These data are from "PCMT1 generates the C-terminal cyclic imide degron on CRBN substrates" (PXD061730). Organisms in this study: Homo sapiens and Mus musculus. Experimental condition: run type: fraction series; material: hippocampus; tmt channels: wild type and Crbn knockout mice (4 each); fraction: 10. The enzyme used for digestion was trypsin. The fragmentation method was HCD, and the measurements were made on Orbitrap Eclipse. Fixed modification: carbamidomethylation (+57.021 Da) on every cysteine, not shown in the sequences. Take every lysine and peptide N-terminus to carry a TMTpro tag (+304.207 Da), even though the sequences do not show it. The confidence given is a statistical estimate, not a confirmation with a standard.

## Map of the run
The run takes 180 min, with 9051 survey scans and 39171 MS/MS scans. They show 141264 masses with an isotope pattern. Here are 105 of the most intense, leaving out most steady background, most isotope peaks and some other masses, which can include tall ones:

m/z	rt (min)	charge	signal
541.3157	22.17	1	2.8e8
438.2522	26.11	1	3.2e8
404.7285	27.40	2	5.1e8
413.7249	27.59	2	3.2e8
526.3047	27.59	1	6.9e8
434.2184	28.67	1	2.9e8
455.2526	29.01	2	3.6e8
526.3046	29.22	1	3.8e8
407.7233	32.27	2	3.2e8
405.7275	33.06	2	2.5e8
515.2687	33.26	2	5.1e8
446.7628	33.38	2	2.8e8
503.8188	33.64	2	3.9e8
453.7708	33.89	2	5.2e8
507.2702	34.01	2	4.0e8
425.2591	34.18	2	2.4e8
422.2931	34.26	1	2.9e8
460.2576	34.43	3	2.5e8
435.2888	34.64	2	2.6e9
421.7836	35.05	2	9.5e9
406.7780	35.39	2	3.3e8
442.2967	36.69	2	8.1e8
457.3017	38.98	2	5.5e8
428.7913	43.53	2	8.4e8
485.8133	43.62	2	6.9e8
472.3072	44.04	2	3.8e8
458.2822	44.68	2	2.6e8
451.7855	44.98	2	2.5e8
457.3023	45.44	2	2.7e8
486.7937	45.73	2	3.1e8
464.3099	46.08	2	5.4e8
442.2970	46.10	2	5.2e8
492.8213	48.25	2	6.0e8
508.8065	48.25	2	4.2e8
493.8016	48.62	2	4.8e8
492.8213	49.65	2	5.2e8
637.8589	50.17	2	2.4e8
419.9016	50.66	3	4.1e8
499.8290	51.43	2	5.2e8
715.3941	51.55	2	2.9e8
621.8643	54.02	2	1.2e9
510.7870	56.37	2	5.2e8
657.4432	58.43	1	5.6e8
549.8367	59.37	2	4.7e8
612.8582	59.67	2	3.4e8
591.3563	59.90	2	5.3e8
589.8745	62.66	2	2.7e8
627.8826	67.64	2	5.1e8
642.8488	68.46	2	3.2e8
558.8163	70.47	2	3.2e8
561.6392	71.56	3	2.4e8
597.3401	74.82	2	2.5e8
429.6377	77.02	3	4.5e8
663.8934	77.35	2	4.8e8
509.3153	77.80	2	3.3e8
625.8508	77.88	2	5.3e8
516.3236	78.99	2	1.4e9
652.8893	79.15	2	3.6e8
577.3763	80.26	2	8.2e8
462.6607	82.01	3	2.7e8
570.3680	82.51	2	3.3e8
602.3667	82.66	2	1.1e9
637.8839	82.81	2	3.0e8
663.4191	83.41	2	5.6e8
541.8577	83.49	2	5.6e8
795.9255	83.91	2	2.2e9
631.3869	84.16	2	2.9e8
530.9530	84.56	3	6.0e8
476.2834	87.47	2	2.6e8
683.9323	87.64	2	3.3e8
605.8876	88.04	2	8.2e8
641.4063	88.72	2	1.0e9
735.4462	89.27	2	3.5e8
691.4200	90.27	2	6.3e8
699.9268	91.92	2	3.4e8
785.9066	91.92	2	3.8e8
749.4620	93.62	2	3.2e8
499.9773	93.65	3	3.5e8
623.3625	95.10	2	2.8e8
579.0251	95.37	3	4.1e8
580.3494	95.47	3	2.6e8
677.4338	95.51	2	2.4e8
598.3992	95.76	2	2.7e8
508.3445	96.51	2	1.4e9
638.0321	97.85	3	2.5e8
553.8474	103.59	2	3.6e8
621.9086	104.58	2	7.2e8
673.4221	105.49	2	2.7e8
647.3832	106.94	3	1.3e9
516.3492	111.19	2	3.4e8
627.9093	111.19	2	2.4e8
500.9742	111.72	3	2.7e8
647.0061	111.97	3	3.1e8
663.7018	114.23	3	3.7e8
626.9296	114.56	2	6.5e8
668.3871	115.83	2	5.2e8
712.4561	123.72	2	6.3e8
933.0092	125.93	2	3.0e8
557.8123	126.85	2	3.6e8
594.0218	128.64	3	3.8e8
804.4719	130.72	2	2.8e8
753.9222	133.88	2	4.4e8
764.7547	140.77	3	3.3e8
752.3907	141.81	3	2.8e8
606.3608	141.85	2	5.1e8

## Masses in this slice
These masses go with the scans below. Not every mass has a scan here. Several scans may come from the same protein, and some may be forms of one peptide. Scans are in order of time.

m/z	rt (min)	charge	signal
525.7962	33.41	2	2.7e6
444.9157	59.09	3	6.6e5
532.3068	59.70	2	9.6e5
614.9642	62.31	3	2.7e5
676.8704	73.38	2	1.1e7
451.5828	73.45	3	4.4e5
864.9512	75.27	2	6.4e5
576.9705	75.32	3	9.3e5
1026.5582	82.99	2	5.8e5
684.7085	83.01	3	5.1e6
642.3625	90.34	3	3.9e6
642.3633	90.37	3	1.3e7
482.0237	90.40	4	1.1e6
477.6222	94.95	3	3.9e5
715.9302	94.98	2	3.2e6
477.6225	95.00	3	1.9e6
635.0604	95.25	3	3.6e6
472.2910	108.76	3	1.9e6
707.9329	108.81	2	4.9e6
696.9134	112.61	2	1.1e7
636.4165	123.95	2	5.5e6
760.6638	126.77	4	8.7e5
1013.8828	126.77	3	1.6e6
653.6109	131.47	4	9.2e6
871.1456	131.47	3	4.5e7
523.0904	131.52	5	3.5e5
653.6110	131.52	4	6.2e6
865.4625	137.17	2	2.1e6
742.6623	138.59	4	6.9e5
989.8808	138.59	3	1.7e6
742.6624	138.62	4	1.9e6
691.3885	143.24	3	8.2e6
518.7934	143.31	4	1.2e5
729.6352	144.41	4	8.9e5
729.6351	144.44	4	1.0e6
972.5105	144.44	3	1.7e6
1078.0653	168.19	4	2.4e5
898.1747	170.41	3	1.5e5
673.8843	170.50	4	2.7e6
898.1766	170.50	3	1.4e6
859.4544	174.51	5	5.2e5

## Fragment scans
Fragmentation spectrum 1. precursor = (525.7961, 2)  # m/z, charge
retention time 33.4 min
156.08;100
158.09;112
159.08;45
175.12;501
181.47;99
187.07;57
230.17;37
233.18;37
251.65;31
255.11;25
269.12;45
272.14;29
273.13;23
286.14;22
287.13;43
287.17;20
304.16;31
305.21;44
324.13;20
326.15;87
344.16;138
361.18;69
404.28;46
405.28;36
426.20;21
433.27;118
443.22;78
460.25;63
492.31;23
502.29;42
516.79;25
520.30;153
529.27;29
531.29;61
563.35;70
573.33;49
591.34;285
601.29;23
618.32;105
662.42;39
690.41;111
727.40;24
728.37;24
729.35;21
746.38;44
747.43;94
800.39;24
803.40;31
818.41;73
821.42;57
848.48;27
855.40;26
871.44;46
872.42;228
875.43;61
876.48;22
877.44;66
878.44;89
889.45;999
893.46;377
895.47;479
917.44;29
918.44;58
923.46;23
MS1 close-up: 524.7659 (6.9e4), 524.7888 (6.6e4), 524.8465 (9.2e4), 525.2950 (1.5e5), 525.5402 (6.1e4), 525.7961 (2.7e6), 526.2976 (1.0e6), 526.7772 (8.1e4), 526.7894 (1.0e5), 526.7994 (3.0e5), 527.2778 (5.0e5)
Top hit: QSAVGER
How sure: 99%
Protein: Spectrin beta chain (Sptbn4, Q8VIE5)
Peak identities: y1-NH3 at 158.09, y1 at 175.12, VGE internal at 286.14, y2-NH3 at 287.13, y2 at 304.16, cleaved tag at 305.21, y3-NH3 at 344.16, y3 at 361.18, a1 at 405.28, b1 at 433.27, y4-NH3 at 443.22, y4 at 460.25, a2 at 492.31, b2-H2O at 502.29, precursor-H2O^2+ at 516.79, b2 at 520.30, y5 at 531.29, a3 at 563.35, b3-H2O at 573.33, b3 at 591.34, y6-NH3 at 601.29, y6 at 618.32, a4 at 662.42, b4 at 690.41, b5 at 747.43, a6 at 848.48, b6 at 876.48

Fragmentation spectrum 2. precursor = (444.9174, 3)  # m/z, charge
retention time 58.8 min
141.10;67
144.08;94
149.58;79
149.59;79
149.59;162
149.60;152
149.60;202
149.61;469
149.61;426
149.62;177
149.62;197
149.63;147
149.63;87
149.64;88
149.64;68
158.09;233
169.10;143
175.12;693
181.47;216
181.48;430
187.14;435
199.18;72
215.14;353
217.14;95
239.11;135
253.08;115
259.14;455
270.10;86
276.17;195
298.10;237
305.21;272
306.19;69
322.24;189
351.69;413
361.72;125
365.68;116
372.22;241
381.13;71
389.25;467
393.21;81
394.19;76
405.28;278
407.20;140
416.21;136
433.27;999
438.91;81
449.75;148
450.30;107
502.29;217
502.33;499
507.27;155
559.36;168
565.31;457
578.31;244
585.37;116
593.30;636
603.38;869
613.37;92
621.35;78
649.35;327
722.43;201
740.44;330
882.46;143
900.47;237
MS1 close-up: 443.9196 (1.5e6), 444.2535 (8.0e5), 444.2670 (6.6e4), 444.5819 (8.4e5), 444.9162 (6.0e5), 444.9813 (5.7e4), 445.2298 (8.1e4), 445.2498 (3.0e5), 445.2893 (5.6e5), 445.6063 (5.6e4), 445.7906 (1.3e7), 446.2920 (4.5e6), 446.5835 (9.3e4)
Top hit: QCHTILTR
How sure: 99%
Protein: Abscission/NoCut checkpoint regulator (Zfyve19, Q9DAZ9)
Peak identities: y1-NH3 at 158.09, y1 at 175.12, TI-CO internal at 187.14, TI internal at 215.14, HT internal at 239.11, y2-NH3 at 259.14, CH-CO internal at 270.10, y2 at 276.17, CH internal at 298.10, cleaved tag at 305.21, y6-H2O^2+ at 361.72, b3^2+ at 365.68, y3-NH3 at 372.22, y3 at 389.25, a1 at 405.28, b4-H2O^2+ at 407.20, b4^2+ at 416.21, b1 at 433.27, precursor-H2O^3+ at 438.91, y4 at 502.33, a2 at 565.31, y5-H2O at 585.37, b2 at 593.30, y5 at 603.38, y6-H2O at 722.43, y6 at 740.44, y7-H2O at 882.46, y7 at 900.47

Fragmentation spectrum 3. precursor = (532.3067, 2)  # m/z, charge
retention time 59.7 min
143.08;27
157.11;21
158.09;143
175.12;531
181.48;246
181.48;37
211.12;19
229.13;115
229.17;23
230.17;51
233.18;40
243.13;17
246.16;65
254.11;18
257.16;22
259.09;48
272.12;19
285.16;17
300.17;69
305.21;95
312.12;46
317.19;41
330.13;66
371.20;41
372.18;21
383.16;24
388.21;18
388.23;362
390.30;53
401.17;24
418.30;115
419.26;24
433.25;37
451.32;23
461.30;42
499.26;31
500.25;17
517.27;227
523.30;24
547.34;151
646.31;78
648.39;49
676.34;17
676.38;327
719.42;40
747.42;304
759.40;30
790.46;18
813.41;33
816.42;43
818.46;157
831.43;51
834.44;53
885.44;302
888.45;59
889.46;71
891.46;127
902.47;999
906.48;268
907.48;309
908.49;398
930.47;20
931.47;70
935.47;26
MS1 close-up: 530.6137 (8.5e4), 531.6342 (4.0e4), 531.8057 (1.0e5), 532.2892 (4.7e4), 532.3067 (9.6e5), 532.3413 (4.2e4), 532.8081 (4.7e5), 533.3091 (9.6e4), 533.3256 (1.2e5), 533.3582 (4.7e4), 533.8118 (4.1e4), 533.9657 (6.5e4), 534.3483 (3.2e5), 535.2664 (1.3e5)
Top hit: LEEAAAR
How sure: 99%
Protein: Spectrin beta chain (Sptbn4, Q8VIE5)
Peak identities: AA internal at 143.08, y1-H2O at 157.11, y1-NH3 at 158.09, y1 at 175.12, y2-NH3 at 229.13, y2 at 246.16, EAA-H2O internal at 254.11, EE internal at 259.09, EAA internal at 272.12, y3-NH3 at 300.17, cleaved tag at 305.21, EEA-H2O internal at 312.12, y3 at 317.19, EEA internal at 330.13, y4-NH3 at 371.20, y4 at 388.23, a1 at 390.30, EEAA internal at 401.17, b1 at 418.30, y5-H2O at 499.26, y5-NH3 at 500.25, y5 at 517.27, precursor-H2O^2+ at 523.30, b2 at 547.34, y6 at 646.31, a3 at 648.39, b3 at 676.38, a4 at 719.42, b4 at 747.42, a5 at 790.46, b5 at 818.46

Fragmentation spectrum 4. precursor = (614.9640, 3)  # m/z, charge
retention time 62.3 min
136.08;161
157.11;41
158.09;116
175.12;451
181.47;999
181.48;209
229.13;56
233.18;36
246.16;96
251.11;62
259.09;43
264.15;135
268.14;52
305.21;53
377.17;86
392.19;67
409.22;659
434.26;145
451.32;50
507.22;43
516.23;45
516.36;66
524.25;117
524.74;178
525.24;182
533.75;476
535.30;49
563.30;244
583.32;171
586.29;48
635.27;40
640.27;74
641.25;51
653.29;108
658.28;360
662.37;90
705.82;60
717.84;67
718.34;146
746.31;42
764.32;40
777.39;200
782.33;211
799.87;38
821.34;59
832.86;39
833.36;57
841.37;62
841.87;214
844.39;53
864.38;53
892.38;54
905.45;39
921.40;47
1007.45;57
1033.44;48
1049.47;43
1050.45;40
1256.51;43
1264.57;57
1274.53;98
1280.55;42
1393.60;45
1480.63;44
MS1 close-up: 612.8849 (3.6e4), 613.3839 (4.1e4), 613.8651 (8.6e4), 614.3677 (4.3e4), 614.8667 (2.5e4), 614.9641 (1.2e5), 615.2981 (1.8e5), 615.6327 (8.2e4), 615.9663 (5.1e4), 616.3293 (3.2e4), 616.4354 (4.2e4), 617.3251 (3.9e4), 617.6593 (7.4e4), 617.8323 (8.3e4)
Top hit: EEVDQREEDYAR
How sure: 99%
Protein: Spectrin beta chain (Sptbn4, Q8VIE5)
Peak identities: imm. Y at 136.08, y1-H2O at 157.11, y1-NH3 at 158.09, y1 at 175.12, y2-NH3 at 229.13, y2 at 246.16, EE internal at 259.09, cleaved tag at 305.21, y3-NH3 at 392.19, y3 at 409.22, b1 at 434.26, y4-NH3 at 507.22, y4 at 524.25, y8-H2O^2+ at 524.74, y8-H2O^2+ isotope at 525.24, y8^2+ at 533.75, a2 at 535.30, b2 at 563.30, y5-H2O at 635.27, y5 at 653.29, b3 at 662.37, b9^2+ at 717.84, y6-H2O at 764.32, b4 at 777.39, y6 at 782.33, b5 at 905.45, y7-NH3 at 921.40, y8-NH3 at 1049.47

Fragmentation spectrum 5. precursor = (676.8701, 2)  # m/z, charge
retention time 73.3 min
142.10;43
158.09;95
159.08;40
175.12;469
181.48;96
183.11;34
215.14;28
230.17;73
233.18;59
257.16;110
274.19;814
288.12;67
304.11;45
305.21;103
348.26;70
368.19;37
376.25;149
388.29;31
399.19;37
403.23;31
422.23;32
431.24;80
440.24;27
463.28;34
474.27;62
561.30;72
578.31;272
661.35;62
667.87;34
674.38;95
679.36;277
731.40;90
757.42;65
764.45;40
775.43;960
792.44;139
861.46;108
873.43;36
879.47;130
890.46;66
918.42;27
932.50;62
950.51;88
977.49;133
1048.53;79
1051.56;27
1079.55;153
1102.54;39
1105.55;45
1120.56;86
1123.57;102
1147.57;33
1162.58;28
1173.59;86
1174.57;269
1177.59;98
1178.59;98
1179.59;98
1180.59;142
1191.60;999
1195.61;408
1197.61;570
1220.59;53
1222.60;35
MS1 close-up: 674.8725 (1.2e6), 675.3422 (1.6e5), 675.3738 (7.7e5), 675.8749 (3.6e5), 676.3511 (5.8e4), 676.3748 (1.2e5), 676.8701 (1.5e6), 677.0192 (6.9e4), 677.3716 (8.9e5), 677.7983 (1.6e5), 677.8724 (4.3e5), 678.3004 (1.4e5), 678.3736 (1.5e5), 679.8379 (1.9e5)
Top hit: ASDTLSAEVR
How sure: 99%
Protein: Spectrin beta chain (Sptbn4, Q8VIE5)
Peak identities: y1-NH3 at 158.09, SA internal at 159.08, y1 at 175.12, TL internal at 215.14, y2-NH3 at 257.16, y2 at 274.19, SAE internal at 288.12, SDT internal at 304.11, cleaved tag at 305.21, a1 at 348.26, b1 at 376.25, y3 at 403.23, b2 at 463.28, y4 at 474.27, y5 at 561.30, b3 at 578.31, b4-H2O at 661.35, precursor-H2O^2+ at 667.87, y6 at 674.38, b4 at 679.36, y7-H2O at 757.42, a5 at 764.45, y7 at 775.43, b5 at 792.44, b6-H2O at 861.46, y8-NH3 at 873.43, b6 at 879.47, y8 at 890.46, b7-H2O at 932.50, b7 at 950.51, y9 at 977.49, a8 at 1051.56, b8 at 1079.55

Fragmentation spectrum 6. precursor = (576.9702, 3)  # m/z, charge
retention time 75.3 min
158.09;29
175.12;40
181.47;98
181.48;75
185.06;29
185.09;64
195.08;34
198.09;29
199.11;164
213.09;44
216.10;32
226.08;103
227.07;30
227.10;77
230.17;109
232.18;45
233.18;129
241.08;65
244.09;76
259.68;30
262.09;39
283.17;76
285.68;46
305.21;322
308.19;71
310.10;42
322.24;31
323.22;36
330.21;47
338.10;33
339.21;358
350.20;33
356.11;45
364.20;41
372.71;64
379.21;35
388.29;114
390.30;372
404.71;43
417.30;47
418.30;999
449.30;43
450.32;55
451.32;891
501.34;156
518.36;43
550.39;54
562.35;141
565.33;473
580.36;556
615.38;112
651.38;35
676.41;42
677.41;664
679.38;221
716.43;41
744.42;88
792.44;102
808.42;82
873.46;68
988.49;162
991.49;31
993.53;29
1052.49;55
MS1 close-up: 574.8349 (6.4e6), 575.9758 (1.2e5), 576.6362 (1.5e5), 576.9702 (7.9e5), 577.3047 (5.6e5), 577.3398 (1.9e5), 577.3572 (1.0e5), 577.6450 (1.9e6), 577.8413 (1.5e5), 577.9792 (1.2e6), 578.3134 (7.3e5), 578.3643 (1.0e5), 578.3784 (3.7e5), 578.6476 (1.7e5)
Top hit: IM[Oxidation]NEEDPEK
How sure: 99%
Protein: PAT complex subunit CCDC47 (Ccdc47, Q9D024)
Peak identities: DP-CO internal at 185.09, PE-CO internal at 199.11, DP internal at 213.09, NE-CO internal at 216.10, NE-H2O internal at 226.08, PE internal at 227.10, NE internal at 244.09, M[Oxidation]N internal at 262.09, cleaved tag at 305.21, y3-H2O^2+ at 330.21, y3^2+ at 339.21, a1 at 390.30, b1 at 418.30, y1 at 451.32, b2-CH4SO at 501.34, y2-H2O at 562.35, b2 at 565.33, y2 at 580.36, b3-CH4SO at 615.38, a3 at 651.38, y3 at 677.41, b3 at 679.38, b4-CH4SO at 744.42, y4 at 792.44, b4 at 808.42, b5-CH4SO at 873.46, b6-CH4SO at 988.49, b6 at 1052.49

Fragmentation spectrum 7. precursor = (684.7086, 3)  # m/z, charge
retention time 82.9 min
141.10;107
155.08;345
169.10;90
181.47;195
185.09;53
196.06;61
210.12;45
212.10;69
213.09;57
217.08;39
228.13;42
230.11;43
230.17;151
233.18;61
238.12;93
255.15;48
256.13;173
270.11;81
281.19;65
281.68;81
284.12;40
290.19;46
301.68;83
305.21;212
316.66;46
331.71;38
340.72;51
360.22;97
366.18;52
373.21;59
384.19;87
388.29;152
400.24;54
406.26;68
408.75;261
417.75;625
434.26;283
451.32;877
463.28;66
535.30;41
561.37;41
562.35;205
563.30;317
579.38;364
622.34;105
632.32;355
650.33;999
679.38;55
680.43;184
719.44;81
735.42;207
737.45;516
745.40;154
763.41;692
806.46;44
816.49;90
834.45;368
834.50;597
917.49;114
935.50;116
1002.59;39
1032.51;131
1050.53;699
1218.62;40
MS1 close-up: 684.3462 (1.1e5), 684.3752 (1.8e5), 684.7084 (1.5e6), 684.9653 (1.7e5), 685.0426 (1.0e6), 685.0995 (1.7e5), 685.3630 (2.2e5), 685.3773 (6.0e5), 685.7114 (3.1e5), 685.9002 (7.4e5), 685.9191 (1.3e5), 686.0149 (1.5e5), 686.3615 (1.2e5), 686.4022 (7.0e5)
Top hit: EESLATDPAPGTQK
How sure: 99%
Protein: Isoform 7 of PALM2-AKAP2 fusion protein (Pakap, O54931-7)
Peak identities: PA-CO internal at 141.10, PG internal at 155.08, PA internal at 169.10, DP-CO internal at 185.09, TQ-H2O internal at 212.10, DP internal at 213.09, ES internal at 217.08, TQ internal at 230.11, PGT-H2O internal at 238.12, PGT internal at 256.13, y2-NH3^2+ at 281.68, DPA internal at 284.12, y2^2+ at 290.19, cleaved tag at 305.21, y3-H2O^2+ at 331.71, y3^2+ at 340.72, y4-H2O^2+ at 360.22, SLAT internal at 373.21, PGTQ internal at 384.19, a1 at 406.26, y5-H2O^2+ at 408.75, y5^2+ at 417.75, b1 at 434.26, y1 at 451.32, a2 at 535.30, y2-H2O at 561.37, y2-NH3 at 562.35, b2 at 563.30, y2 at 579.38, a3 at 622.34, b3-H2O at 632.32, b3 at 650.33, y3 at 680.43, y4-H2O at 719.44, a4 at 735.42, y4 at 737.45, b4 at 763.41, a5 at 806.46, y5-H2O at 816.49, b5 at 834.45, y5 at 834.50, b6-H2O at 917.49, b6 at 935.50, y7 at 1002.59, b7-H2O at 1032.51, b7 at 1050.53, b9 at 1218.62

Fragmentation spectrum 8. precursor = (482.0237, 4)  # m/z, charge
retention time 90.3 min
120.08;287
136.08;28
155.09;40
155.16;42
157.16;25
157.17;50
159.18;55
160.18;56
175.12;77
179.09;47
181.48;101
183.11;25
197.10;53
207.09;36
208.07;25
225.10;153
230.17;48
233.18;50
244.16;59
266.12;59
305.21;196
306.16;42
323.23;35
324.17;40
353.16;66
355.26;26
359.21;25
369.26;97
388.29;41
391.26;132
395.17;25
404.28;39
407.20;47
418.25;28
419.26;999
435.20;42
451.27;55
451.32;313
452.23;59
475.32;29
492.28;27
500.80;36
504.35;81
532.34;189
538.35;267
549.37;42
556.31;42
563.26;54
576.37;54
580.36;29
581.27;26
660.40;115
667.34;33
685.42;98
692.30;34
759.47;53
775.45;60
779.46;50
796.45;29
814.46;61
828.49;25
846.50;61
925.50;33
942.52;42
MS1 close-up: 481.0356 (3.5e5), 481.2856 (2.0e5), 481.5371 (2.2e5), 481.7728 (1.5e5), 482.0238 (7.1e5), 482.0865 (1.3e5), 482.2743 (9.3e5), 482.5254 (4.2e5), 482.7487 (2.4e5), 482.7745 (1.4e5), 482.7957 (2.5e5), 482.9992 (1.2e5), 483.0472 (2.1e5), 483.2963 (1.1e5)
Top hit: NIQVSHQEFSK
How sure: 99%
Protein: Programmed cell death 6-interacting protein (Pdcd6ip, Q9WU78)
Peak identities: imm. F at 120.08, SH-CO internal at 197.10, SH-H2O internal at 207.09, SH internal at 225.10, HQ internal at 266.12, cleaved tag at 305.21, VSH-H2O internal at 306.16, VSH internal at 324.17, SHQ internal at 353.16, a1 at 391.26, HQE internal at 395.17, b1 at 419.26, y1 at 451.32, QVSH internal at 452.23, b6^2+ at 492.28, a2 at 504.35, b2 at 532.34, y2 at 538.35, b7^2+ at 556.31, b3 at 660.40, y3 at 685.42, b4 at 759.47, y4-H2O at 796.45, y4 at 814.46, b5-H2O at 828.49, b5 at 846.50, y5-NH3 at 925.50, y5 at 942.52

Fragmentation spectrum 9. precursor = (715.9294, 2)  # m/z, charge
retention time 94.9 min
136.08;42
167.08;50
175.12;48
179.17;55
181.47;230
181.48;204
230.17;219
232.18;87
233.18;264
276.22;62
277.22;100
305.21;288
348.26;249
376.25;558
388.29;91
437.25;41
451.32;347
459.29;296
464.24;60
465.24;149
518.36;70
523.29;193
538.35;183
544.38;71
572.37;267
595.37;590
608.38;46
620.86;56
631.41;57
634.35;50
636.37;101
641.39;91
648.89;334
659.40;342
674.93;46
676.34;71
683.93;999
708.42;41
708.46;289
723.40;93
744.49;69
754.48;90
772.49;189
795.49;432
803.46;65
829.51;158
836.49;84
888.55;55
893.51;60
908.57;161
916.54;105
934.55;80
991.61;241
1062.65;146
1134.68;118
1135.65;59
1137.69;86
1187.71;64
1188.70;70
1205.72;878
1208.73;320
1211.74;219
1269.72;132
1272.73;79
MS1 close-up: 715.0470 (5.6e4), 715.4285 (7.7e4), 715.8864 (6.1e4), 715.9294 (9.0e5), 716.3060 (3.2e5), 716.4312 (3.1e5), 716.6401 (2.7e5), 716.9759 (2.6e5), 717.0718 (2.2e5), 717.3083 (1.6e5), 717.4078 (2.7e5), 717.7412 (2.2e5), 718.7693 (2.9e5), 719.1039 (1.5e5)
Top hit: AM[Oxidation]LSLGSK
How sure: 99%
Protein: Alpha-1-antitrypsin 1-2 (Serpina1b, P22599) (or a close relative)
Peak identities: cleaved tag at 305.21, a1 at 348.26, b1 at 376.25, y1 at 451.32, b2-CH4SO at 459.29, b2 at 523.29, y2 at 538.35, b3-CH4SO at 572.37, y3 at 595.37, a3 at 608.38, b3 at 636.37, b4-CH4SO at 659.40, precursor-CH4SO^2+ at 683.93, y4 at 708.46, b4 at 723.40, b5-CH4SO at 772.49, y5 at 795.49, b6-CH4SO at 829.51, b5 at 836.49, b6 at 893.51, y6 at 908.57, b7-CH4SO at 916.54, y7-CH4SO at 991.61

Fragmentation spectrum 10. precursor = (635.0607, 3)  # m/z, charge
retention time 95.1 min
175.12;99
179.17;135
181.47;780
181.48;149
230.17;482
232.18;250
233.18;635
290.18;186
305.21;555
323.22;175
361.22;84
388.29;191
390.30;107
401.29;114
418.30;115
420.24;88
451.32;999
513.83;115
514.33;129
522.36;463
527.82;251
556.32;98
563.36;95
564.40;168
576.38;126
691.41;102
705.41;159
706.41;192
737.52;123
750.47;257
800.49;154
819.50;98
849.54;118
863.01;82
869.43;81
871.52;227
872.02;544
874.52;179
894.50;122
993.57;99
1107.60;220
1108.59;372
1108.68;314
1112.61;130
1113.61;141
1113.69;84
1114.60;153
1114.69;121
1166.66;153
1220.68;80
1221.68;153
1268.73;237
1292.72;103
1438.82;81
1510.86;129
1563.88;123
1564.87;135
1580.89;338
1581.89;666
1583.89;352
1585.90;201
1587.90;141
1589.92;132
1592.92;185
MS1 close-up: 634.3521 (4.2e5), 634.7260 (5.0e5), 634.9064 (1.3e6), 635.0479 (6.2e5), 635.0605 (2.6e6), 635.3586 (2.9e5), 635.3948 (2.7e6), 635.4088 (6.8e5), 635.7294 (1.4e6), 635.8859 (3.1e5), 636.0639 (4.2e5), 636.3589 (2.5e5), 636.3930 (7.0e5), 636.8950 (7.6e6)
Top hit: KTSEVDLAK
How sure: 99%
Protein: Programmed cell death 6-interacting protein (Pdcd6ip, Q9WU78)
Peak identities: cleaved tag at 305.21, y1 at 451.32, y2 at 522.36, b4^2+ at 527.82, b7^2+ at 691.41, b1 at 737.52, y4 at 750.47, y5 at 849.54, y8 at 1166.66, b6 at 1268.73

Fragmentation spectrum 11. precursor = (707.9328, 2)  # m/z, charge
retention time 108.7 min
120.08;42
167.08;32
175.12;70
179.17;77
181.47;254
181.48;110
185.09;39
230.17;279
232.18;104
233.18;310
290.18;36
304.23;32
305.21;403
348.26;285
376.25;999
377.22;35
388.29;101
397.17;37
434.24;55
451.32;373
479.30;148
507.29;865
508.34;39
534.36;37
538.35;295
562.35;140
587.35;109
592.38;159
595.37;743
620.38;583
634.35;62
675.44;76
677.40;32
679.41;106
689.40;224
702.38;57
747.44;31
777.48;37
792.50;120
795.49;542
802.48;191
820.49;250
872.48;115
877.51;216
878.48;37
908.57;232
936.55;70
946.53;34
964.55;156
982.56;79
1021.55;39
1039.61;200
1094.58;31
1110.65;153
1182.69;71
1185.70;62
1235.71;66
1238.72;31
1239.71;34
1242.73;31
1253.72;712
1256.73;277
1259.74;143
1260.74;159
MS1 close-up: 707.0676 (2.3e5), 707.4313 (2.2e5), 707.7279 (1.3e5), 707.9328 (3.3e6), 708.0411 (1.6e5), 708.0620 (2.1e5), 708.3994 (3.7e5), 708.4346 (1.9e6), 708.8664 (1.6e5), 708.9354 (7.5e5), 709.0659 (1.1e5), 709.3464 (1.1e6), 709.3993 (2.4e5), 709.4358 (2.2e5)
Relative to scan 9, the neutral mass is about 15.99 Da lighter. The peaks in common include that scan's b1, y1, y2, y3, y5 and y6. Shifted by that mass: that scan's b2 to 507.29, b3 to 620.38, b5 to 820.49, b6 to 877.51.
Top hit: AMLSLGSK
How sure: 99%
Protein: Alpha-1-antitrypsin 1-2 (Serpina1b, P22599) (or a close relative)
Peak identities: cleaved tag at 305.21, a1 at 348.26, b1 at 376.25, y1 at 451.32, a2 at 479.30, b2 at 507.29, y2 at 538.35, a3 at 592.38, y3 at 595.37, b3 at 620.38, b4-H2O at 689.40, y5-H2O at 777.48, a5 at 792.50, y5 at 795.49, b5-H2O at 802.48, b5 at 820.49, b6 at 877.51, y6 at 908.57, a7 at 936.55, b7-H2O at 946.53, b7 at 964.55, y7 at 1039.61

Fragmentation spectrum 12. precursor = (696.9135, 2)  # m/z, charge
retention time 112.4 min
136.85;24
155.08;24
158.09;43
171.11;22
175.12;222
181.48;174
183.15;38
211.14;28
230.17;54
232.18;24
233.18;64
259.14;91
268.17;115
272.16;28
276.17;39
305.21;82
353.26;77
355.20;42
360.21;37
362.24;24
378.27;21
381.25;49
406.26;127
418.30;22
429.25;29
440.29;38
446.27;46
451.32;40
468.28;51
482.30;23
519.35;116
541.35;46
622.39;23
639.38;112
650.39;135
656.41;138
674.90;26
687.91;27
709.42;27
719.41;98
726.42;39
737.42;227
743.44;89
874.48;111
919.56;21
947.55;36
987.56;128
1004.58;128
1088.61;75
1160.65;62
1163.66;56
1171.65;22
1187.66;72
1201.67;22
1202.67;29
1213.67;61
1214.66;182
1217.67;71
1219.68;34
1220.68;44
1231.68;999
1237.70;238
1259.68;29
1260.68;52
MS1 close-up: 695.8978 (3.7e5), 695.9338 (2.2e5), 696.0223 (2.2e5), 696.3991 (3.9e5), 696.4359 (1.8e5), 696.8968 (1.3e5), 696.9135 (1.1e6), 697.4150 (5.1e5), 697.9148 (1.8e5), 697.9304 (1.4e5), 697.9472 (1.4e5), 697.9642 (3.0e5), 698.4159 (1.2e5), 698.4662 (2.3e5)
Top hit: TLMSPLGITR
How sure: 99%
Protein: Alpha-1-antitrypsin 1-2 (Serpina1b, P22599) (or a close relative)
Peak identities: y1-NH3 at 158.09, y1 at 175.12, y2-NH3 at 259.14, PLG internal at 268.17, GIT internal at 272.16, y2 at 276.17, cleaved tag at 305.21, SPLG internal at 355.20, a1 at 378.27, PLGI internal at 381.25, b1 at 406.26, y4-NH3 at 429.25, y4 at 446.27, PLGIT internal at 482.30, b2 at 519.35, y5-H2O at 541.35, a3 at 622.39, y6-NH3 at 639.38, b3 at 650.39, y6 at 656.41, precursor-H2O^2+ at 687.91, a4 at 709.42, b4-H2O at 719.41, y7-NH3 at 726.42, b4 at 737.42, y7 at 743.44, y8 at 874.48, a6 at 919.56, b6 at 947.55, y9 at 987.56, b7 at 1004.58

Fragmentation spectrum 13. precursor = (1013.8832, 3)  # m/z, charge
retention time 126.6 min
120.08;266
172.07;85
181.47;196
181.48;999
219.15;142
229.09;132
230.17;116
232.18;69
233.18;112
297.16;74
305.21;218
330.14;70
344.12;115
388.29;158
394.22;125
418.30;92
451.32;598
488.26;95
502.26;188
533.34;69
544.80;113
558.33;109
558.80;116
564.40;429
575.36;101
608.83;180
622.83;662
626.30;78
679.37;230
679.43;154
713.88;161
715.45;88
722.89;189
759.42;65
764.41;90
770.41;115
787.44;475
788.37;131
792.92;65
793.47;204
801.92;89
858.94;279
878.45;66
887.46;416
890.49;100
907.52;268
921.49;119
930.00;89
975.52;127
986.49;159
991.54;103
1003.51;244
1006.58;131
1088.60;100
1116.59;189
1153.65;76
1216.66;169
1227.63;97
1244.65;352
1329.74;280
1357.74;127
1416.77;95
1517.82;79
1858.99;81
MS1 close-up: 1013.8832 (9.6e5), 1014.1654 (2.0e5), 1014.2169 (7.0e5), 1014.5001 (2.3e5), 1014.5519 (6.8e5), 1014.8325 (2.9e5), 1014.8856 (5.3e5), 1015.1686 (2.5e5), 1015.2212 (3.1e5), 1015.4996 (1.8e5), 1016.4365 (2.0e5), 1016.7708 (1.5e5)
Top hit: NRPDSELQLSTGNGLFVNNDLK
How sure: 99%
Protein: Alpha-1-antitrypsin 1-2 (Serpina1b, P22599) (or a close relative)
Peak identities: imm. F at 120.08, GN internal at 172.07, NN internal at 229.09, cleaved tag at 305.21, TGNG internal at 330.14, NND internal at 344.12, b4^2+ at 394.22, y1 at 451.32, b6^2+ at 502.26, b2-NH3 at 558.33, b7^2+ at 558.80, y2 at 564.40, b2 at 575.36, b8^2+ at 622.83, b9^2+ at 679.37, y3 at 679.43, b10-H2O^2+ at 713.88, b10^2+ at 722.89, b11-H2O^2+ at 764.41, b4-NH3 at 770.41, b4 at 787.44, b12-H2O^2+ at 792.92, y4 at 793.47, b12^2+ at 801.92, b13^2+ at 858.94, b14-H2O^2+ at 878.45, b14^2+ at 887.46, y5-NH3 at 890.49, y5 at 907.52, a6 at 975.52, b6-NH3 at 986.49, b6 at 1003.51, y6 at 1006.58, a7 at 1088.60, b7 at 1116.59, y7 at 1153.65, a8 at 1216.66, b8-NH3 at 1227.63, b8 at 1244.65, a9 at 1329.74, b9 at 1357.74

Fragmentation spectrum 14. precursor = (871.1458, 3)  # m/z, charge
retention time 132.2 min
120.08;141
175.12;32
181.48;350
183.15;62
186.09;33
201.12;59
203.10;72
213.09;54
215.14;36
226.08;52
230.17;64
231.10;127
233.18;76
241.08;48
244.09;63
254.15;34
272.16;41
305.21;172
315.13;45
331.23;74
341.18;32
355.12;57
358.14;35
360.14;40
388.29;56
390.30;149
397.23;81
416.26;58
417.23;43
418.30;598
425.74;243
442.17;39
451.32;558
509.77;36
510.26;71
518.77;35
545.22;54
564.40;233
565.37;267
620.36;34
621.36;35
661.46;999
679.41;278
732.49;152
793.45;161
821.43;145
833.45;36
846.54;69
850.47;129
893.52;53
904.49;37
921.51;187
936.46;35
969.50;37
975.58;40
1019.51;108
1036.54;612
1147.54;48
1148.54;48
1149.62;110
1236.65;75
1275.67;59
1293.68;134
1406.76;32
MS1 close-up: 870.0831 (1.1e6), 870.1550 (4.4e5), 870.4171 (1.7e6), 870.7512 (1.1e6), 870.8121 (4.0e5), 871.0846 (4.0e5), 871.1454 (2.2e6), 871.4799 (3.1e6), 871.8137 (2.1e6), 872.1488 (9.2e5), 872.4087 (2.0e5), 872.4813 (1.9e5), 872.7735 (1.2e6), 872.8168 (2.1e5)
Top hit: IFNNGADLSGITEENAPLK
How sure: 99%
Protein: Alpha-1-antitrypsin 1-2 (Serpina1b, P22599) (or a close relative)
Peak identities: imm. F at 120.08, NA internal at 186.09, LS internal at 201.12, TE-CO internal at 203.10, TE-H2O internal at 213.09, IT internal at 215.14, EN-H2O internal at 226.08, TE internal at 231.10, EN internal at 244.09, GIT-H2O internal at 254.15, GIT internal at 272.16, cleaved tag at 305.21, ENA internal at 315.13, y3^2+ at 331.23, NGAD internal at 358.14, TEE internal at 360.14, a1 at 390.30, b1 at 418.30, y1 at 451.32, y2 at 564.40, b2 at 565.37, y3 at 661.46, b3 at 679.41, y4 at 732.49, b4 at 793.45, b5-NH3 at 833.45, y5 at 846.54, b5 at 850.47, a6 at 893.52, b6-NH3 at 904.49, b6 at 921.51, y6 at 975.58, b7-NH3 at 1019.51, b7 at 1036.54, b8 at 1149.62, b9 at 1236.65, b10-H2O at 1275.67, b10 at 1293.68, b11 at 1406.76

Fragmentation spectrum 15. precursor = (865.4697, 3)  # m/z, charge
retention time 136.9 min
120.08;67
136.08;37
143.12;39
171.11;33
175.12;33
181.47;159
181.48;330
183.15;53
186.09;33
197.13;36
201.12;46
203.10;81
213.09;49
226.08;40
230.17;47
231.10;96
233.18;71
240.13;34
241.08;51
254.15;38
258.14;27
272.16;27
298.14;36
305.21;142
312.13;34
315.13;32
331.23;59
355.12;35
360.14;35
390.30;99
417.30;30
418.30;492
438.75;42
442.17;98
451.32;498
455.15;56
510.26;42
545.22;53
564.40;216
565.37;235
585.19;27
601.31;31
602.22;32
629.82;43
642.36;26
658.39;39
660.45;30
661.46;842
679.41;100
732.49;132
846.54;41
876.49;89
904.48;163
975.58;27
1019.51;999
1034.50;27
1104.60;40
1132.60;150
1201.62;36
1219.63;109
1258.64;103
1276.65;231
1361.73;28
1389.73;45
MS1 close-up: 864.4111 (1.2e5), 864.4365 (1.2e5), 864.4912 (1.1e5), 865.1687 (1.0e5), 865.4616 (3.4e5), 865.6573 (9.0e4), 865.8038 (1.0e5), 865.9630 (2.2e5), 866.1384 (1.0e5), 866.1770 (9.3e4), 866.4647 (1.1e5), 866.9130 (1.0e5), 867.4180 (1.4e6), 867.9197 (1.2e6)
Compared with scan 14, the neutral mass is about 17.03 Da lighter. The peaks in common include scan 14's b3, y1, y2, y3, y3^2+, y4, y5 and y6. Shifted by that mass: that scan's b6 to 904.48, b7 to 1019.51, b8 to 1132.60, b9 to 1219.63, b10 to 1276.65.
Top hit: IFNN[Ammonia-loss]GADLSGITEENAPLK
How sure: 70%
Not ruled out: other (confidence 30%)
Protein: Alpha-1-antitrypsin 1-2 (Serpina1b, P22599) (or a close relative), if the peptide is right
Peak identities: imm. F at 120.08, GI-CO internal at 143.12, GI internal at 171.11, NA internal at 186.09, LS internal at 201.12, TE-CO internal at 203.10, TE-H2O internal at 213.09, N[Ammonia-loss]GA internal at 226.08, TE internal at 231.10, LSG-H2O internal at 240.13, GIT-H2O internal at 254.15, LSG internal at 258.14, GIT internal at 272.16, cleaved tag at 305.21, ENA internal at 315.13, y3^2+ at 331.23, TEE internal at 360.14, a1 at 390.30, b1 at 418.30, y1 at 451.32, y2 at 564.40, b2 at 565.37, y3 at 661.46, b3 at 679.41, y4 at 732.49, y5 at 846.54, a6 at 876.49, b6 at 904.48, y6 at 975.58, b7 at 1019.51, a8 at 1104.60, b8 at 1132.60, b9-H2O at 1201.62, b9 at 1219.63, b10-H2O at 1258.64, b10 at 1276.65, a11 at 1361.73, b11 at 1389.73

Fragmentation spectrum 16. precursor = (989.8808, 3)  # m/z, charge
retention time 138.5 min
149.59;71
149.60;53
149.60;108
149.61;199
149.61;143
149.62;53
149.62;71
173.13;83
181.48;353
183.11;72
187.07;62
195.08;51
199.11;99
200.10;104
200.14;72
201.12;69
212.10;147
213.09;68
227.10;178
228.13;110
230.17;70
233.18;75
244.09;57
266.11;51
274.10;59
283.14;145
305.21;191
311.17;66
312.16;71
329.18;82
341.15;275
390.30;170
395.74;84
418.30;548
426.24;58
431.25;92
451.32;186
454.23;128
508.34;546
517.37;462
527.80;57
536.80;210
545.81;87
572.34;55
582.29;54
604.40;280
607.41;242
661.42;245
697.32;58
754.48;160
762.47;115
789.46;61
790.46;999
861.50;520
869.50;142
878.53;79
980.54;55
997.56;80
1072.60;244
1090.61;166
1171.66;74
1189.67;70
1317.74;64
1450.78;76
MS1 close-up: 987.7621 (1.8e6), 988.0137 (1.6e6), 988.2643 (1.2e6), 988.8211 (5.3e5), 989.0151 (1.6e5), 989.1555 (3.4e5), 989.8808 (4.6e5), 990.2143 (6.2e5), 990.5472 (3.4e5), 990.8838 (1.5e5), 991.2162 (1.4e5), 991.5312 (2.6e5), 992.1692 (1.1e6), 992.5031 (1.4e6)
Top hit: IVSGEAQTVQVTPENLQDFVGK
How sure: 99%
Protein: Lon protease homolog, mitochondrial (Lonp1, Q8CGK3)
Peak identities: TV-CO internal at 173.13, TV-H2O internal at 183.11, GE internal at 187.07, TP internal at 199.11, AQ internal at 200.10, VQ-CO internal at 200.14, TV internal at 201.12, PE internal at 227.10, VQ internal at 228.13, EN internal at 244.09, SGE internal at 274.10, cleaved tag at 305.21, QTV-H2O internal at 311.17, QTV internal at 329.18, PEN internal at 341.15, a1 at 390.30, b1 at 418.30, QVTP internal at 426.24, y1 at 451.32, PENL internal at 454.23, y2 at 508.34, b2 at 517.37, PENLQ internal at 582.29, b3 at 604.40, y3 at 607.41, b4 at 661.42, PENLQD internal at 697.32, y4 at 754.48, a5 at 762.47, b5 at 790.46, b6 at 861.50, y5 at 869.50, y6-NH3 at 980.54, y6 at 997.56, b8-H2O at 1072.60, b8 at 1090.61, b9-H2O at 1171.66, b9 at 1189.67, b10 at 1317.74, y10 at 1450.78

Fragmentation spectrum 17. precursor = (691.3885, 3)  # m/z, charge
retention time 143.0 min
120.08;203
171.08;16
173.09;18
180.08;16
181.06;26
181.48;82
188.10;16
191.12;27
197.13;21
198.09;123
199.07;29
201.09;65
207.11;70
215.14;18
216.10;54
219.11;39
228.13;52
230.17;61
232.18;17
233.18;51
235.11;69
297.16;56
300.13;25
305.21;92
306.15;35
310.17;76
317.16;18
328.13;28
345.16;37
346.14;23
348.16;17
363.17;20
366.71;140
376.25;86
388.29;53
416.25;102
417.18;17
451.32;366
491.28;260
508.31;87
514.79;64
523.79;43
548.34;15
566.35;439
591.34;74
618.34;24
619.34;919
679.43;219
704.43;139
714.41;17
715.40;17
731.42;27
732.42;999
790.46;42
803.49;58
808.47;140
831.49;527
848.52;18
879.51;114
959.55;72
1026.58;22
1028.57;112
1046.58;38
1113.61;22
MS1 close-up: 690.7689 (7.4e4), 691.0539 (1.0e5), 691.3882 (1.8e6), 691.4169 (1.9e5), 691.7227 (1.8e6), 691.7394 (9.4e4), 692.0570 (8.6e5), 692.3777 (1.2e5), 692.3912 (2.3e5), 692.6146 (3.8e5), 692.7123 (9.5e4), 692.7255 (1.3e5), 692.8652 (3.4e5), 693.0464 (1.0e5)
Top hit: ADQLVQSFAELDK
How sure: 99%
Protein: Spectrin beta chain (Sptbn4, Q8VIE5)
Peak identities: imm. F at 120.08, AE-CO internal at 173.09, QS-CO internal at 188.10, FA-CO internal at 191.12, QS-H2O internal at 198.09, AE internal at 201.09, SF-CO internal at 207.11, QS internal at 216.10, FA internal at 219.11, VQ internal at 228.13, SF internal at 235.11, cleaved tag at 305.21, SFA internal at 306.15, QSF-H2O internal at 345.16, FAE internal at 348.16, QSF internal at 363.17, b1 at 376.25, y1 at 451.32, b2 at 491.28, y2-H2O at 548.34, y2 at 566.35, a3 at 591.34, b3 at 619.34, y3 at 679.43, a4 at 704.43, b4-H2O at 714.41, b4-NH3 at 715.40, b4 at 732.42, y4-H2O at 790.46, a5 at 803.49, y4 at 808.47, b5 at 831.49, y5 at 879.51, b6 at 959.55, y6 at 1026.58, b7-H2O at 1028.57, b7 at 1046.58, y7 at 1113.61

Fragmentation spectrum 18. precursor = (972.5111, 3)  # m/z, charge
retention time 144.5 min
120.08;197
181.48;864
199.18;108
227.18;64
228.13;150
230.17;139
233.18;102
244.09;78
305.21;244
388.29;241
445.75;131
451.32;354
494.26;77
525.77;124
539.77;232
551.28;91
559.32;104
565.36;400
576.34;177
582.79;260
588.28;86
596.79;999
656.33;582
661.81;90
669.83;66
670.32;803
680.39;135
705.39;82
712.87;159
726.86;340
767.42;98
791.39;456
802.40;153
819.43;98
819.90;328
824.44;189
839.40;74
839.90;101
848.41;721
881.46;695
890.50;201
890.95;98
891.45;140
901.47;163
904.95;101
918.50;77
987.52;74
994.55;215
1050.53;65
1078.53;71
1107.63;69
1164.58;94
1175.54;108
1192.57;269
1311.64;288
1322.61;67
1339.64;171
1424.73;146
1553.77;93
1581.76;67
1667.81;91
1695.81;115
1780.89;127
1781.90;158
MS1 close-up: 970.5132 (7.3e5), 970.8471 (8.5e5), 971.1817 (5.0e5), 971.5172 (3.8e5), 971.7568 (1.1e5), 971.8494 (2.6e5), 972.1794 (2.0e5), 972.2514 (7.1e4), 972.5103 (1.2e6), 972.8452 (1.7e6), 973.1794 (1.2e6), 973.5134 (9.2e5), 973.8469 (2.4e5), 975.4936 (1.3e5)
Top hit: RDENVCNFLEGGLLIGGSDNK
How sure: 99%
Protein: AP-3 complex subunit sigma-1 (Ap3s1, Q9DCR2)
Peak identities: imm. F at 120.08, LL-CO internal at 199.18, LL internal at 227.18, GGL internal at 228.13, EN internal at 244.09, cleaved tag at 305.21, y1 at 451.32, b6^2+ at 539.77, b2-NH3 at 559.32, y2 at 565.36, b2 at 576.34, b7-NH3^2+ at 588.28, b7^2+ at 596.79, b8-NH3^2+ at 661.81, b8^2+ at 670.32, y3 at 680.39, b3 at 705.39, b9^2+ at 726.86, y4 at 767.42, b10^2+ at 791.39, b4-NH3 at 802.40, b4 at 819.43, b11^2+ at 819.90, y5 at 824.44, b12-H2O^2+ at 839.40, b12-NH3^2+ at 839.90, b12^2+ at 848.41, y6 at 881.46, a5 at 890.50, b5-NH3 at 901.47, b13^2+ at 904.95, b5 at 918.50, y7 at 994.55, a6 at 1050.53, b6 at 1078.53, y8 at 1107.63, a7 at 1164.58, b7-NH3 at 1175.54, b7 at 1192.57, a8 at 1311.64, b8-NH3 at 1322.61, b8 at 1339.64, a10 at 1553.77, b10 at 1581.76, a12 at 1667.81, b12 at 1695.81

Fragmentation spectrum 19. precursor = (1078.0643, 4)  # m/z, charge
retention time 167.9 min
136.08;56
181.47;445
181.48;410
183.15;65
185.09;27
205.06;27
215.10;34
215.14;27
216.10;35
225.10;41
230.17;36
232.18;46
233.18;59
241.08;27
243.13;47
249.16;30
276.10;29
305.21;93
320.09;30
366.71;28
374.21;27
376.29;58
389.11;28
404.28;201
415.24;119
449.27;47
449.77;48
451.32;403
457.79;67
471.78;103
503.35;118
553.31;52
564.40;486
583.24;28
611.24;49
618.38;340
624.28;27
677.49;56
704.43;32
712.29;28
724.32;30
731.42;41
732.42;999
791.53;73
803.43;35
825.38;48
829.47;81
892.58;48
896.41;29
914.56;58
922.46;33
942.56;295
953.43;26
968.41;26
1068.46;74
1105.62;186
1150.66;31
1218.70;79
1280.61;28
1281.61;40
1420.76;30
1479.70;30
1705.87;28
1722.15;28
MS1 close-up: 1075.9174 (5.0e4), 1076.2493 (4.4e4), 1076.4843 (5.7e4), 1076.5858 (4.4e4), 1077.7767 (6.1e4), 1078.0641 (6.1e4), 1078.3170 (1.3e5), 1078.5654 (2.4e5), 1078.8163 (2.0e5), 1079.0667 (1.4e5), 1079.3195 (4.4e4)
Top hit: VVDNPIYLSDM[Oxidation]GAALTGAESHELQDVLEETNILK
How sure: 90%
Protein: Lon protease homolog, mitochondrial (Lonp1, Q8CGK3)
Peak identities: imm. Y at 136.08, M[Oxidation]G internal at 205.06, VD internal at 215.10, LT internal at 215.14, TN internal at 216.10, SH internal at 225.10, EL internal at 243.13, M[Oxidation]GA internal at 276.10, cleaved tag at 305.21, DM[Oxidation]G internal at 320.09, PIY internal at 374.21, a1 at 376.29, b1 at 404.28, y1 at 451.32, b2 at 503.35, y2 at 564.40, b3 at 618.38, y3 at 677.49, a4 at 704.43, b4 at 732.42, y4 at 791.53, b5 at 829.47, y5 at 892.58, a6 at 914.56, b6 at 942.56, b7 at 1105.62, y7 at 1150.66, b8 at 1218.70, b10 at 1420.76

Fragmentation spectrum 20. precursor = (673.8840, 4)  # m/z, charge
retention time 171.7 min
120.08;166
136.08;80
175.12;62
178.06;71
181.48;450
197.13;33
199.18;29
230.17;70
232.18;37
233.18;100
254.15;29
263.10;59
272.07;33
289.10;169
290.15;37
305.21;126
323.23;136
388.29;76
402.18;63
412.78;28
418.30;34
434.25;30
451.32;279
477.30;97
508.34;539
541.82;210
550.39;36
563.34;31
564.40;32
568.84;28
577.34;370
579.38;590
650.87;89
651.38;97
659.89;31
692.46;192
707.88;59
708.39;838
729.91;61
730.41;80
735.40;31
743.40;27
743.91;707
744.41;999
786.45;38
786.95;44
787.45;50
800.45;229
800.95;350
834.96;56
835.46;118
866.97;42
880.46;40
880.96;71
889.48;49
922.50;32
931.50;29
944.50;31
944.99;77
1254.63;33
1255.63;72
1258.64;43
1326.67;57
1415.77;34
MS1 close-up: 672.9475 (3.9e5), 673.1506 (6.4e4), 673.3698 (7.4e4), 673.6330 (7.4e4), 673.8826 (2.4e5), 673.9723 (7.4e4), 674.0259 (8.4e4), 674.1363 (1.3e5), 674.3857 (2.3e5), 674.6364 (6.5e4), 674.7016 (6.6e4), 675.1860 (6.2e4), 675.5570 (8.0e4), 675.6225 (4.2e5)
Top hit: SKEEAFDAICQLIAGK
How sure: 99%
Protein: Tubulin polymerization-promoting protein family member 3 (Tppp3, Q9CRB6)
Peak identities: imm. F at 120.08, FD internal at 263.10, CQ internal at 289.10, cleaved tag at 305.21, ICQ internal at 402.18, b2^2+ at 412.78, y1 at 451.32, b3^2+ at 477.30, y2 at 508.34, b4^2+ at 541.82, b5^2+ at 577.34, y3 at 579.38, b6^2+ at 650.87, b6^2+ isotope at 651.38, y4 at 692.46, b7^2+ at 708.39, b8^2+ at 743.91, b8^2+ isotope at 744.41, b9^2+ at 800.45, b9^2+ isotope at 800.95, b10^2+ at 880.46, b10^2+ isotope at 880.96, b11^2+ at 944.50, b7 at 1415.77

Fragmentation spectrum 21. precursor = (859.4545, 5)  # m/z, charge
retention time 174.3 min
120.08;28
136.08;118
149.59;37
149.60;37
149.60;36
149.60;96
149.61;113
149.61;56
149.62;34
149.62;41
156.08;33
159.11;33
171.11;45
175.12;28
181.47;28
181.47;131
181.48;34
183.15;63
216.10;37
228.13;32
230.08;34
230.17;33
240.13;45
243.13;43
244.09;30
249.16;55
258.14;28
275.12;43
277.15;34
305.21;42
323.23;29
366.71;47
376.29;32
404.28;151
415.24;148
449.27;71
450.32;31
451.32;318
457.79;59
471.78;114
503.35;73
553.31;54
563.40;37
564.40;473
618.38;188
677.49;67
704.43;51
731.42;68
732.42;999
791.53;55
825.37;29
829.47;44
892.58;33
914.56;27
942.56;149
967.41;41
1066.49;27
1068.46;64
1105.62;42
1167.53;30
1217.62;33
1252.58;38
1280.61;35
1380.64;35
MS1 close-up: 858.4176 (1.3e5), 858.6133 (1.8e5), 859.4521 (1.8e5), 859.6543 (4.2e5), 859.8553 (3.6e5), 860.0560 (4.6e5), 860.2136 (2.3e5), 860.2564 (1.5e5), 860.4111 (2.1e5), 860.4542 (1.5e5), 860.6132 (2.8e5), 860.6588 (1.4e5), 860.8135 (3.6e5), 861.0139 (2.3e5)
Against scan 19, this peptide measures about 15.99 Da lighter. Shared peaks include scan 19's b5, b6, b7, y1, y2, y3, y4 and y5.
Top hit: VVDNPIYLSDMGAALTGAESHELQDVLEETNILK
How sure: 90%
Protein: Lon protease homolog, mitochondrial (Lonp1, Q8CGK3)
Peak identities: imm. Y at 136.08, TN internal at 216.10, NI internal at 228.13, DN internal at 230.08, EL internal at 243.13, QD internal at 244.09, IY-CO internal at 249.16, IY internal at 277.15, cleaved tag at 305.21, a1 at 376.29, b1 at 404.28, y1 at 451.32, b2 at 503.35, y2 at 564.40, b3 at 618.38, y3 at 677.49, a4 at 704.43, b4 at 732.42, y4 at 791.53, b5 at 829.47, y5 at 892.58, a6 at 914.56, b6 at 942.56, b7 at 1105.62

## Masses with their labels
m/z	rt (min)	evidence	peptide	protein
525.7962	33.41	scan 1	QSAVGER	Sptbn4
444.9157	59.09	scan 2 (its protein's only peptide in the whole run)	QCHTILTR	Zfyve19 (rests on one peptide)
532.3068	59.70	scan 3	LEEAAAR	Sptbn4
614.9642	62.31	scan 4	EEVDQREEDYAR	Sptbn4
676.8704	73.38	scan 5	ASDTLSAEVR	Sptbn4
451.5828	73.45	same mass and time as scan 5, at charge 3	ASDTLSAEVR	Sptbn4
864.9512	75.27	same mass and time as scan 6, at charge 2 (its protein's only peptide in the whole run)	IM[Oxidation]NEEDPEK	Ccdc47 (rests on one peptide)
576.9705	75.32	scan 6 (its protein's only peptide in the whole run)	IM[Oxidation]NEEDPEK	Ccdc47 (rests on one peptide)
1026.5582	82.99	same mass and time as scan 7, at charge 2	EESLATDPAPGTQK	Pakap
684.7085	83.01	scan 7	EESLATDPAPGTQK	Pakap
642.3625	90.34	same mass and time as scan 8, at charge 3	NIQVSHQEFSK	Pdcd6ip
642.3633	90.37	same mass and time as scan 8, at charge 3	NIQVSHQEFSK	Pdcd6ip
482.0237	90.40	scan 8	NIQVSHQEFSK	Pdcd6ip
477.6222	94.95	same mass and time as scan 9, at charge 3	AM[Oxidation]LSLGSK	Serpina1b (or a close relative)
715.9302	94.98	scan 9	AM[Oxidation]LSLGSK	Serpina1b (or a close relative)
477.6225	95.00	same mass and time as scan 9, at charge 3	AM[Oxidation]LSLGSK	Serpina1b (or a close relative)
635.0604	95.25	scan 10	KTSEVDLAK	Pdcd6ip
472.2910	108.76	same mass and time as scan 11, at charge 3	AMLSLGSK	Serpina1b (or a close relative)
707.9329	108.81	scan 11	AMLSLGSK	Serpina1b (or a close relative)
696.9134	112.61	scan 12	TLMSPLGITR	Serpina1b (or a close relative)
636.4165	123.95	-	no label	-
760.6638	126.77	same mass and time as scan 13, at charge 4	NRPDSELQLSTGNGLFVNNDLK	Serpina1b (or a close relative)
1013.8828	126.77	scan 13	NRPDSELQLSTGNGLFVNNDLK	Serpina1b (or a close relative)
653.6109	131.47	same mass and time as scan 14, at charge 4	IFNNGADLSGITEENAPLK	Serpina1b (or a close relative)
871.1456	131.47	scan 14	IFNNGADLSGITEENAPLK	Serpina1b (or a close relative)
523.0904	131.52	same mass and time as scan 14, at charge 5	IFNNGADLSGITEENAPLK	Serpina1b (or a close relative)
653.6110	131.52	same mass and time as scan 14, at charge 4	IFNNGADLSGITEENAPLK	Serpina1b (or a close relative)
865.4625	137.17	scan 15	IFNN[Ammonia-loss]GADLSGITEENAPLK (uncertain)	Serpina1b (or a close relative), if the peptide is right
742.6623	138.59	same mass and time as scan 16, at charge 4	IVSGEAQTVQVTPENLQDFVGK	Lonp1
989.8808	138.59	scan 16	IVSGEAQTVQVTPENLQDFVGK	Lonp1
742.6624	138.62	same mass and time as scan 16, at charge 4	IVSGEAQTVQVTPENLQDFVGK	Lonp1
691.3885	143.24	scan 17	ADQLVQSFAELDK	Sptbn4
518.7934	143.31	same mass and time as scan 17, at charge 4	ADQLVQSFAELDK	Sptbn4
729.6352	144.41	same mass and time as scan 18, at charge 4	RDENVCNFLEGGLLIGGSDNK	Ap3s1
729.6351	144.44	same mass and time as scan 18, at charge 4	RDENVCNFLEGGLLIGGSDNK	Ap3s1
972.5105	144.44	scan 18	RDENVCNFLEGGLLIGGSDNK	Ap3s1
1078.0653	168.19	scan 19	VVDNPIYLSDM[Oxidation]GAALTGAESHELQDVLEETNILK	Lonp1
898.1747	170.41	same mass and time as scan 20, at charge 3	SKEEAFDAICQLIAGK	Tppp3
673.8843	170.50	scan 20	SKEEAFDAICQLIAGK	Tppp3
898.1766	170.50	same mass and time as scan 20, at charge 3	SKEEAFDAICQLIAGK	Tppp3
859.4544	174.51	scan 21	VVDNPIYLSDMGAALTGAESHELQDVLEETNILK	Lonp1

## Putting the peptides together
- Scans 1, 3, 4, 5 and 17: 5 peptides of Spectrin beta chain (Sptbn4, Q8VIE5). These scans cover residues 754-760, 1133-1144, 1408-1420, 1486-1492 and 2160-2169 of its 2561 residues.
- Scans 8 and 10: 2 peptides of Programmed cell death 6-interacting protein (Pdcd6ip, Q9WU78). These scans cover residues 11-19 and 628-638 of its 869 residues.
- Scans 9, 11, 12, 13 and 14: 4 peptides of Alpha-1-antitrypsin 1-2 (Serpina1b, P22599). These scans cover residues 80-87, 122-143 and 319-347 of its 413 residues. Each could also come from a close relative. Scan 15 may belong here too.
- Scans 16, 19 and 21: 2 peptides of Lon protease homolog, mitochondrial (Lonp1, Q8CGK3). These scans cover residues 313-346 and 716-737 of its 949 residues.